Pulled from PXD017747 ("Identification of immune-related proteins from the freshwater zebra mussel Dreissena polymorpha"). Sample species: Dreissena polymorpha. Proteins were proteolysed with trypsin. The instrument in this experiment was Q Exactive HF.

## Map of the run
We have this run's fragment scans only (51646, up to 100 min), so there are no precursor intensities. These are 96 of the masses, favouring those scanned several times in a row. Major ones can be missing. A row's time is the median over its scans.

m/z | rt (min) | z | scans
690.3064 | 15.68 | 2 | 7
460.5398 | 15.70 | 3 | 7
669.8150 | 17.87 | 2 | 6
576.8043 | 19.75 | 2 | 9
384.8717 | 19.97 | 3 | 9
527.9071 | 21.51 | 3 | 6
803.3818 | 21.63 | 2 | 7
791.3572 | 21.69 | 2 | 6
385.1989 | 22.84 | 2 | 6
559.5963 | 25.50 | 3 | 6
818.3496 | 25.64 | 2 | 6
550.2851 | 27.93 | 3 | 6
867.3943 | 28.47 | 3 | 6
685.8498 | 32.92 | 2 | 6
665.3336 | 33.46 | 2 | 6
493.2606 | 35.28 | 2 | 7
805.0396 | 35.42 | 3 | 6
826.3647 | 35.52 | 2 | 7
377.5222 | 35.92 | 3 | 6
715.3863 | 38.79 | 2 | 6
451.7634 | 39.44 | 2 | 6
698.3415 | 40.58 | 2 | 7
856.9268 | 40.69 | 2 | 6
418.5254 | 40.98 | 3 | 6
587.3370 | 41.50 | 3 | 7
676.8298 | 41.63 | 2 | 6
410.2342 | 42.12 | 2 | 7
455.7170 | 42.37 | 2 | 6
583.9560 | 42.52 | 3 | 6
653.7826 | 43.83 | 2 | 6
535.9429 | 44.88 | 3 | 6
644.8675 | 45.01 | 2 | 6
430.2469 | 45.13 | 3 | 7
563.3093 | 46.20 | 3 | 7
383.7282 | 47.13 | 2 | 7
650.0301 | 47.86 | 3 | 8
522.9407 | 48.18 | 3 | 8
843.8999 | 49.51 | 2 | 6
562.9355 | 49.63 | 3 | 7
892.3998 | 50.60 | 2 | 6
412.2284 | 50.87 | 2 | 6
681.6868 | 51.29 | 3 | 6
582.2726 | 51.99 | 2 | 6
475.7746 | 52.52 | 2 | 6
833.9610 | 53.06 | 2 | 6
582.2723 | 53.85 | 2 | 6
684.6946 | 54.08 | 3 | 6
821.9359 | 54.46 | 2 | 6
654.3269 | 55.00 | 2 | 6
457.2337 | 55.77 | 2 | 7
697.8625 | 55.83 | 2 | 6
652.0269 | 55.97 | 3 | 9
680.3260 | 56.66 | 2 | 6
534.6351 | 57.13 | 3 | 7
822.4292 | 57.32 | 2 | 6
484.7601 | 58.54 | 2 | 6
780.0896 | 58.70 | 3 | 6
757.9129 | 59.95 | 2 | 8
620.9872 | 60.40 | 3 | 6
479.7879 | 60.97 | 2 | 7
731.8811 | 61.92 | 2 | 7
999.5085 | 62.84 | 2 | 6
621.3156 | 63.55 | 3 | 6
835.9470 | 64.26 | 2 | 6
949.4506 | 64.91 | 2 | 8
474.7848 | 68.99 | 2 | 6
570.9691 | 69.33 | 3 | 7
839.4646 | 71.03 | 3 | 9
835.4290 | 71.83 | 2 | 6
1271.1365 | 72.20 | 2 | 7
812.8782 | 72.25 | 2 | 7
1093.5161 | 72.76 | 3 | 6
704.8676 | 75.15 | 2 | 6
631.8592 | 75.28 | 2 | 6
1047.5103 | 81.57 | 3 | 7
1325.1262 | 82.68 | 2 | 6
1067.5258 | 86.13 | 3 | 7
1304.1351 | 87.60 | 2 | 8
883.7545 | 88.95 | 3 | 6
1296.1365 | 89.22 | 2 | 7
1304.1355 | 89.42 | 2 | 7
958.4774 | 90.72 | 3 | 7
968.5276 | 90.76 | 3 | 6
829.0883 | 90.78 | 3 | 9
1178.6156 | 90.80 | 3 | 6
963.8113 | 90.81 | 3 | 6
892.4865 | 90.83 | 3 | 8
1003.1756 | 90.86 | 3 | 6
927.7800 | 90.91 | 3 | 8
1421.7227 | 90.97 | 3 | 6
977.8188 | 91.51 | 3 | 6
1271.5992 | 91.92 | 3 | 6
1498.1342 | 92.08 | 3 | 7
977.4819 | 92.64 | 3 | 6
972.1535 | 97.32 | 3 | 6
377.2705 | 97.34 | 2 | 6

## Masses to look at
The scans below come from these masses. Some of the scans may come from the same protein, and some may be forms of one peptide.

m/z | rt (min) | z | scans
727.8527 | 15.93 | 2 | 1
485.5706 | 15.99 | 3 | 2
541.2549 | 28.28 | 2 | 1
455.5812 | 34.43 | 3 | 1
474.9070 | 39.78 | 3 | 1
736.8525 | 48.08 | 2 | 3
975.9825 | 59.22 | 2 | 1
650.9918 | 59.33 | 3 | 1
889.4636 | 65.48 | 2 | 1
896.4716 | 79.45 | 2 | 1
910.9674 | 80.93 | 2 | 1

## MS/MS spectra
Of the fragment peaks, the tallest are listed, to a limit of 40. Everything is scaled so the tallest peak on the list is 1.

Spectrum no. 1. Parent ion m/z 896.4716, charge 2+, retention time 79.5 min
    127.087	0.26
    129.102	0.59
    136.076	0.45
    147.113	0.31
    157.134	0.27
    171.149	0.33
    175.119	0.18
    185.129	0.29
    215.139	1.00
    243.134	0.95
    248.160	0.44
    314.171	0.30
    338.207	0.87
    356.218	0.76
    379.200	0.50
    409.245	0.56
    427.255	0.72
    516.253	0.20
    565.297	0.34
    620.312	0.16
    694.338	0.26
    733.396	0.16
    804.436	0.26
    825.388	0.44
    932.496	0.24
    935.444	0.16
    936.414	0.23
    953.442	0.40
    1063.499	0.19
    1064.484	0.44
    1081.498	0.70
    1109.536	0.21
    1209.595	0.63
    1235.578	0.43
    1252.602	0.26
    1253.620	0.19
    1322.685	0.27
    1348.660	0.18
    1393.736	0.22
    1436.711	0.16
Hits:
1) EILAIK[Carbamyl]QQMESVMTK [very likely]
Fragment annotation:
m/z 215.139: a2
m/z 243.134: b2
m/z 338.207: b3-H2O
m/z 356.218: b3
m/z 427.255: b4
m/z 1081.498: y9
m/z 129.102: y1-H2O
m/z 409.245: b4-H2O
m/z 379.200: y3
m/z 825.388: y7
m/z 1064.484: y9-NH3
m/z 248.160: y2
m/z 1235.578: y10-NH3
m/z 953.442: y8
m/z 565.297: y5
m/z 147.113: y1
m/z 185.129: internal LA
m/z 157.134: internal LA-CO
m/z 694.338: y6
m/z 1252.602: y10
m/z 936.414: y8-NH3
m/z 1063.499: y9-H2O
m/z 1348.660: y11-NH3
m/z 1436.711: y12

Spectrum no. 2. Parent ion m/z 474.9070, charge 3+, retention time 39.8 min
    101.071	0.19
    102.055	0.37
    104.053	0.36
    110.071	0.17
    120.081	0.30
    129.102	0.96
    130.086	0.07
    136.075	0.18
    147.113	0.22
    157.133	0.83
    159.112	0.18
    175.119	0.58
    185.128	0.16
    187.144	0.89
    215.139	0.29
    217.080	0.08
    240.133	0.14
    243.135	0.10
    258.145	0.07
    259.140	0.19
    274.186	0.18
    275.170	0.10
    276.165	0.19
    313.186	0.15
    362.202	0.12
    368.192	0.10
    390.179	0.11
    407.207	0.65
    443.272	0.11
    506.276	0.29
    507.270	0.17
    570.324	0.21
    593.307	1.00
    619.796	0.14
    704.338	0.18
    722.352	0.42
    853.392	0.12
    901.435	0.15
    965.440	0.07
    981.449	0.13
Hits:
1) AIKEQMESVMTR [near certain]
Fragment annotation:
m/z 593.307: y5
m/z 157.133: a2
m/z 407.207: y3
m/z 175.119: y1
m/z 722.352: y6
m/z 102.055: imm. E
m/z 104.053: imm. M
m/z 506.276: y4
m/z 570.324: b5
m/z 101.071: imm. Q
m/z 259.140: y2-NH3
m/z 276.165: y2
m/z 704.338: y6-H2O
m/z 185.128: b2
m/z 240.133: internal KE-H2O
m/z 619.796: y10²⁺
m/z 981.449: y8
m/z 853.392: y7
m/z 390.179: y3-NH3
m/z 217.080: internal ES
m/z 258.145: internal KE

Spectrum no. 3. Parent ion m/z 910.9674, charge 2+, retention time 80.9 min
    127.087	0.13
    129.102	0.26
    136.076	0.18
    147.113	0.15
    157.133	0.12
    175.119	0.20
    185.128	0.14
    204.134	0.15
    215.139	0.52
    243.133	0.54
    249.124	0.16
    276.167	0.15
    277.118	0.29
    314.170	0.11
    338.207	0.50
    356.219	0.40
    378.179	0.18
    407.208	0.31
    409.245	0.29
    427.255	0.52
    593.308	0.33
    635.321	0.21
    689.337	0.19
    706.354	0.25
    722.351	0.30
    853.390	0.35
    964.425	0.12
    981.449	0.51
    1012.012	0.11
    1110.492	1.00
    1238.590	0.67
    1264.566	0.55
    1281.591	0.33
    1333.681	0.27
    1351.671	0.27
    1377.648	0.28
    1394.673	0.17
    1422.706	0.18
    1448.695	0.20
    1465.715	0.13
Compared with scan 2, this peptide measures about 398.22 Da heavier. Shared peaks include scan 2's y1, y2, y3, y5, y6, y7 and y8.
Hits:
1) EIRAIKEQMESVMTR [very likely]
Fragment annotation:
m/z 1110.492: y9
m/z 1238.590: y10
m/z 243.133: b2
m/z 215.139: a2
m/z 981.449: y8
m/z 853.390: y7
m/z 593.308: y5
m/z 407.208: y3
m/z 722.351: y6
m/z 1351.671: y11
m/z 175.119: y1
m/z 1422.706: y12
m/z 276.167: y2
m/z 185.128: internal AI
m/z 964.425: y8-NH3
m/z 157.133: internal AI-CO

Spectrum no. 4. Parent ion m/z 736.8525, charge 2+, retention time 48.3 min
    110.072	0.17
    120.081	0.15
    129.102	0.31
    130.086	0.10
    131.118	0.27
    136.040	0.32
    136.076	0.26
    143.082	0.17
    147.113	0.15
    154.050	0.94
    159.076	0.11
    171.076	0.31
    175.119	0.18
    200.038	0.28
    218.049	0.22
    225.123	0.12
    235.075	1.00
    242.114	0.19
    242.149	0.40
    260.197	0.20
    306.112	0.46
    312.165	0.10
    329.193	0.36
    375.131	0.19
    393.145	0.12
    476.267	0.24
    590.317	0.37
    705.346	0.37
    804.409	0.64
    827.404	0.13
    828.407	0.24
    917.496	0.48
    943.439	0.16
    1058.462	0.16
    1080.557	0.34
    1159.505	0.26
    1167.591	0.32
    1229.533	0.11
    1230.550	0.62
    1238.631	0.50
Hits:
1) SM[Oxidation]ASYIVDNSELK [near certain]
Fragment annotation:
m/z 235.075: b2
m/z 804.409: y7
m/z 1238.631: y11
m/z 917.496: y8
m/z 306.112: b3
m/z 705.346: y6
m/z 590.317: y5
m/z 1080.557: y9
m/z 1167.591: y10
m/z 129.102: y1-H2O
m/z 171.076: b2-CH4SO
m/z 136.076: imm. Y
m/z 476.267: y4
m/z 260.197: y2
m/z 375.131: b4-H2O
m/z 242.114: b3-CH4SO
m/z 147.113: y1
m/z 393.145: b4
m/z 159.076: internal AS
m/z 130.086: y1-NH3

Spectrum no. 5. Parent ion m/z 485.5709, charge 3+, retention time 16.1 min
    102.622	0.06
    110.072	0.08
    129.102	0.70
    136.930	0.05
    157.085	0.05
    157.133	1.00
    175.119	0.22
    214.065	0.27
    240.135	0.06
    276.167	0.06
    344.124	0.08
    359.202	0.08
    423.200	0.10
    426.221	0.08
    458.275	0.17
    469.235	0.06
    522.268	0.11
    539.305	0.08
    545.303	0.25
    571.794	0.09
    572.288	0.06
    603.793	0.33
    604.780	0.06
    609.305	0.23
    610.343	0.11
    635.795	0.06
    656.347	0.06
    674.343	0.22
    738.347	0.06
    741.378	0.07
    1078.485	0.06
Relative to scan 2, this peptide measures about 31.99 Da heavier. The peaks in common include that scan's y1 and y2. Shifted by that mass, divided by the ion's charge: scan 2's y10²⁺ to 635.795.
Hits:
1) AIKEQM[Oxidation]ESVM[Oxidation]TR [near certain]
Fragment annotation:
m/z 157.133: a2
m/z 603.793: y10-CH4SO²⁺
m/z 545.303: y5-CH4SO
m/z 609.305: y5
m/z 175.119: y1
m/z 458.275: y4-CH4SO
m/z 522.268: y4
m/z 423.200: y3
m/z 359.202: y3-CH4SO
m/z 1078.485: y9-CH4SO
m/z 738.347: y6
m/z 276.167: y2
m/z 635.795: y10²⁺

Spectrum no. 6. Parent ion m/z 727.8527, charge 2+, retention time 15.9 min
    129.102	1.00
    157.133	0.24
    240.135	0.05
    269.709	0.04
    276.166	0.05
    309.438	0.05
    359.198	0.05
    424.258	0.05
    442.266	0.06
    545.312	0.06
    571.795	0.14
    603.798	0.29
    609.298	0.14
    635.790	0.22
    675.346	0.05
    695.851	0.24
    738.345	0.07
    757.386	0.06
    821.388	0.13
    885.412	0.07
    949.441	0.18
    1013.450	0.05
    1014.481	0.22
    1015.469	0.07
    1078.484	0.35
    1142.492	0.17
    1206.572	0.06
The same neutral mass as scan 5, at another charge and at about the same time. Shared peaks include scan 5's y2, y5, y6 and y10²⁺.
Hits:
1) AIKEQM[Oxidation]ESVM[Oxidation]TR [near certain]
Fragment annotation:
m/z 1078.484: y9-CH4SO
m/z 603.798: y10-CH4SO²⁺
m/z 695.851: prec-CH4SO²⁺
m/z 157.133: a2
m/z 1014.481: b9-H2O
m/z 635.790: y10²⁺
m/z 949.441: y8-CH4SO
m/z 1142.492: y9
m/z 609.298: y5
m/z 821.388: y7-CH4SO
m/z 1015.469: b9-NH3
m/z 738.345: y6
m/z 442.266: b4
m/z 1206.572: y10-CH4SO
m/z 1013.450: y8
m/z 424.258: b4-H2O
m/z 276.166: y2

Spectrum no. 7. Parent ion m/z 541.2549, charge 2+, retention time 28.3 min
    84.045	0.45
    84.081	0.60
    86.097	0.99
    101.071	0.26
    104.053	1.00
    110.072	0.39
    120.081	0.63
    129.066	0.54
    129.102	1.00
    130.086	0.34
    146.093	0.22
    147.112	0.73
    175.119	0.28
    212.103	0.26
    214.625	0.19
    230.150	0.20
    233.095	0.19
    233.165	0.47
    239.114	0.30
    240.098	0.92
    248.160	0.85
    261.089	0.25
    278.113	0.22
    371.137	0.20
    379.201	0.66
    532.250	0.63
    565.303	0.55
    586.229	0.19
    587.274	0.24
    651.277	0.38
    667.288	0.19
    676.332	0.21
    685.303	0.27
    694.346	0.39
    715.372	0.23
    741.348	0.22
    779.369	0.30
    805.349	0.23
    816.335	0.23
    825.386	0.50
Compared with scan 1, this peptide measures about 710.43 Da lighter. Shared peaks include that scan's y1, y2, y3, y5, y6 and y7.
Hits:
1) QQMESVMTK [near certain]
Fragment annotation:
m/z 129.102: y1-H2O
m/z 104.053: imm. M
m/z 240.098: b2-NH3
m/z 248.160: y2
m/z 147.112: y1
m/z 379.201: y3
m/z 532.250: prec-H2O²⁺
m/z 84.081: imm. K-NH3
m/z 565.303: y5
m/z 825.386: y7
m/z 84.045: imm. E-H2O
m/z 694.346: y6
m/z 130.086: y1-NH3
m/z 239.114: b2-H2O
m/z 685.303: b6-H2O
m/z 101.071: a1
m/z 261.089: internal ME
m/z 816.335: b7-H2O
m/z 676.332: y6-H2O
m/z 230.150: y2-H2O
m/z 371.137: b3-NH3
m/z 586.229: b5-H2O
m/z 233.095: internal MT

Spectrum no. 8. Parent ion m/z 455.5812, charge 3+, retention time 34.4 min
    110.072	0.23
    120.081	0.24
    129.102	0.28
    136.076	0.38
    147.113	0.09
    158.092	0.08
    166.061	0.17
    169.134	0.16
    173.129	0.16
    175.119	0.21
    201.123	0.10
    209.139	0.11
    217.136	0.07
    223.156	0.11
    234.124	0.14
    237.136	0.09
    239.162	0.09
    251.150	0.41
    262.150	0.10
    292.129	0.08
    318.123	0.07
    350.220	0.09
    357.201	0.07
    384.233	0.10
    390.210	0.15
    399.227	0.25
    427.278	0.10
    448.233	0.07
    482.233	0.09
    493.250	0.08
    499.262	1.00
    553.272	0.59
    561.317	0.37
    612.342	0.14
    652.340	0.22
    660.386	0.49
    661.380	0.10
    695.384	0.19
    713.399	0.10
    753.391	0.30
Hits:
1) RINDITVYQSR [near certain]
Fragment annotation:
m/z 499.262: b4
m/z 553.272: y4
m/z 136.076: imm. Y
m/z 753.391: y6
m/z 652.340: y5
m/z 175.119: y1
m/z 695.384: b6-H2O
m/z 173.129: internal TV-CO
m/z 390.210: y3
m/z 612.342: b5
m/z 713.399: b6
m/z 201.123: internal TV
m/z 262.150: y2
m/z 384.233: b3
m/z 482.233: b4-NH3
m/z 292.129: internal YQ
m/z 158.092: y1-NH3
m/z 357.201: b6²⁺

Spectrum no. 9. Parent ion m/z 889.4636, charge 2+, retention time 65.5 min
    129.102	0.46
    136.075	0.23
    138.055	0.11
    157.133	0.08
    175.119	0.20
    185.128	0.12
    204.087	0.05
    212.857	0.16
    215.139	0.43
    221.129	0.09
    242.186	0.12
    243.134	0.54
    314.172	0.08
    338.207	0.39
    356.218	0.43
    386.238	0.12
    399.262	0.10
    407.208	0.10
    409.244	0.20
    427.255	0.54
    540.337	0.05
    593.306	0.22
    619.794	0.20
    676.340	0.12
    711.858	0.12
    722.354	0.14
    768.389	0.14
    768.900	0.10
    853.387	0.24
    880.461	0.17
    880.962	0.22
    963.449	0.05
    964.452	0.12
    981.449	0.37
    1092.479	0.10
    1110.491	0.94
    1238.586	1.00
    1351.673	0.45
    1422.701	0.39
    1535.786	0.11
Against scan 2, this peptide measures about 355.21 Da heavier. Recurring here: that scan's y1, y3, y5, y6, y7, y8 and y10²⁺. Moved by the same mass: that scan's b2 to 540.337 (b5 here).
Hits:
1) EILAIKEQMESVMTR [near certain]
Fragment annotation:
m/z 1238.586: y10
m/z 1110.491: y9
m/z 427.255: b4
m/z 243.134: b2
m/z 1351.673: y11
m/z 356.218: b3
m/z 215.139: a2
m/z 338.207: b3-H2O
m/z 1422.701: y12
m/z 981.449: y8
m/z 853.387: y7
m/z 593.306: y5
m/z 880.962: prec-H2O²⁺ iso1
m/z 619.794: y10²⁺
m/z 409.244: b4-H2O
m/z 175.119: y1
m/z 880.461: prec-H2O²⁺
m/z 768.389: y13²⁺
m/z 722.354: y6
m/z 676.340: y11²⁺
m/z 242.186: internal IK
m/z 185.128: internal LA
m/z 711.858: y12²⁺
m/z 1535.786: y13
m/z 407.208: y3
m/z 1092.479: y9-H2O
m/z 399.262: a4
m/z 157.133: internal LA-CO
m/z 540.337: b5
m/z 963.449: y8-H2O

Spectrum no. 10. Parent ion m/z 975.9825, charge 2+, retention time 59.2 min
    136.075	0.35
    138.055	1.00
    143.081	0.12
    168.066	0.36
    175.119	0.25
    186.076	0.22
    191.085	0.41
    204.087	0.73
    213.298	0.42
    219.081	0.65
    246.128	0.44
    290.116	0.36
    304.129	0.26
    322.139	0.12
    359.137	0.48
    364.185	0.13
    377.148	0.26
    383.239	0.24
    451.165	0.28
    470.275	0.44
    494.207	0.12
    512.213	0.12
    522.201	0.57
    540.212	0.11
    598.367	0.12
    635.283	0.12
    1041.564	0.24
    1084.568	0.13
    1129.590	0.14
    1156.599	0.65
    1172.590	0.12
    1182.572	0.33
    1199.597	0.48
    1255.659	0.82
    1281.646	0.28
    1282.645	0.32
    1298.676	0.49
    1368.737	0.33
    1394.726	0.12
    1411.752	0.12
Hits:
1) SMASYIVDNSELK[Carbamyl]SHVK [long shot]
Fragment annotation:
m/z 219.081: b2
m/z 522.201: b5-H2O
m/z 1298.676: y11
m/z 359.137: b4-H2O
m/z 1199.597: y10
m/z 470.275: y4
m/z 191.085: a2
m/z 290.116: b3
m/z 136.075: imm. Y
m/z 1182.572: y10-NH3
m/z 1282.645: y11-NH3 iso1
m/z 1281.646: y11-NH3
m/z 304.129: internal ASY-H2O
m/z 377.148: b4
m/z 383.239: y3
m/z 364.185: internal SYI
m/z 1084.568: y9
m/z 512.213: a5
m/z 635.283: b6-H2O
m/z 322.139: internal ASY
m/z 1411.752: y12
m/z 1394.726: y12-NH3
m/z 540.212: b5

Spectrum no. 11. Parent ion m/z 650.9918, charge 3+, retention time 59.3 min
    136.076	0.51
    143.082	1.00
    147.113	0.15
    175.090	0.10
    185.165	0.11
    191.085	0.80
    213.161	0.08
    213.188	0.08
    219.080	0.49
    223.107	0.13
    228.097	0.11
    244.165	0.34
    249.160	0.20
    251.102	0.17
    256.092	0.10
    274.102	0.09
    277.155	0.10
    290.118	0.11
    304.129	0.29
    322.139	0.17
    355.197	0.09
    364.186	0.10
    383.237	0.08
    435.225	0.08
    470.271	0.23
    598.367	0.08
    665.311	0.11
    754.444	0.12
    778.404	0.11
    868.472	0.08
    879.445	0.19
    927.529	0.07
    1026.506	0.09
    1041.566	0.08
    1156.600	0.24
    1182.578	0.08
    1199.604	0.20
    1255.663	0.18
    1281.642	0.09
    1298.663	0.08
Hits: unassigned

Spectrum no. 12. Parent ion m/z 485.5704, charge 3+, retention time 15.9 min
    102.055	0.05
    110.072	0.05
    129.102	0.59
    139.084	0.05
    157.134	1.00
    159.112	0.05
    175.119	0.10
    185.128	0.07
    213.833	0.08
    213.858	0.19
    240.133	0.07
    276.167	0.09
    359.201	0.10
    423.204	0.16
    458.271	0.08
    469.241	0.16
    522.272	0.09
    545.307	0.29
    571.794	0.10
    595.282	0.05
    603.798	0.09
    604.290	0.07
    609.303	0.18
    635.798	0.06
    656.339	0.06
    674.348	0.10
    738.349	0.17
The same neutral mass as scan 6, at another charge and at about the same time. Recurring here: scan 6's y2, y5, y6 and y10²⁺.
Hits:
1) AIKEQM[Oxidation]ESVM[Oxidation]TR [near certain]
Fragment annotation:
m/z 157.134: a2
m/z 545.307: y5-CH4SO
m/z 609.303: y5
m/z 738.349: y6
m/z 423.204: y3
m/z 674.348: y6-CH4SO
m/z 175.119: y1
m/z 603.798: y10-CH4SO²⁺
m/z 276.167: y2
m/z 522.272: y4
m/z 458.271: y4-CH4SO
m/z 185.128: b2
m/z 635.798: y10²⁺
m/z 102.055: imm. E

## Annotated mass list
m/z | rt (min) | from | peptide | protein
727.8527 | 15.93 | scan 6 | AIKEQM[Oxidation]ESVM[Oxidation]TR | C-type lectin domain-containing protein (A0A9D4R7X0)
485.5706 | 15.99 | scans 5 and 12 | AIKEQM[Oxidation]ESVM[Oxidation]TR | C-type lectin domain-containing protein (A0A9D4R7X0)
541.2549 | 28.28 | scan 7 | QQMESVMTK | C-type lectin domain-containing protein (A0A9D4R7X0)
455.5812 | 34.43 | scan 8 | RINDITVYQSR | C-type lectin domain-containing protein (A0A9D4R7X0)
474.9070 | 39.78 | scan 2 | AIKEQMESVMTR | C-type lectin domain-containing protein (A0A9D4R7X0)
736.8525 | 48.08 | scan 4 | SM[Oxidation]ASYIVDNSELK | C-type lectin domain-containing protein (A0A9D4R7X0)
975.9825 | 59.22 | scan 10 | SMASYIVDNSELK[Carbamyl]SHVK (only a guess) | C-type lectin domain-containing protein (A0A9D4R7X0), if the peptide is right
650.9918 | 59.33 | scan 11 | unknown | -
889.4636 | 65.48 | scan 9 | EILAIKEQMESVMTR | C-type lectin domain-containing protein (A0A9D4R7X0)
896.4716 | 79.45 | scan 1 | EILAIK[Carbamyl]QQMESVMTK | C-type lectin domain-containing protein (A0A9D4R7X0)
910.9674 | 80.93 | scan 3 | EIRAIKEQMESVMTR | C-type lectin domain-containing protein (A0A9D4R7X0)

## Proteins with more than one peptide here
- Scans 1, 2, 3, 4, 5, 6, 7, 8, 9 and 12: 7 peptides of C-type lectin domain-containing protein (DPMN_100969, A0A9D4R7X0). These scans cover residues 158-172, 206-231, 265-277 and 293-307 of its 525 residues. Scan 10 may belong here too.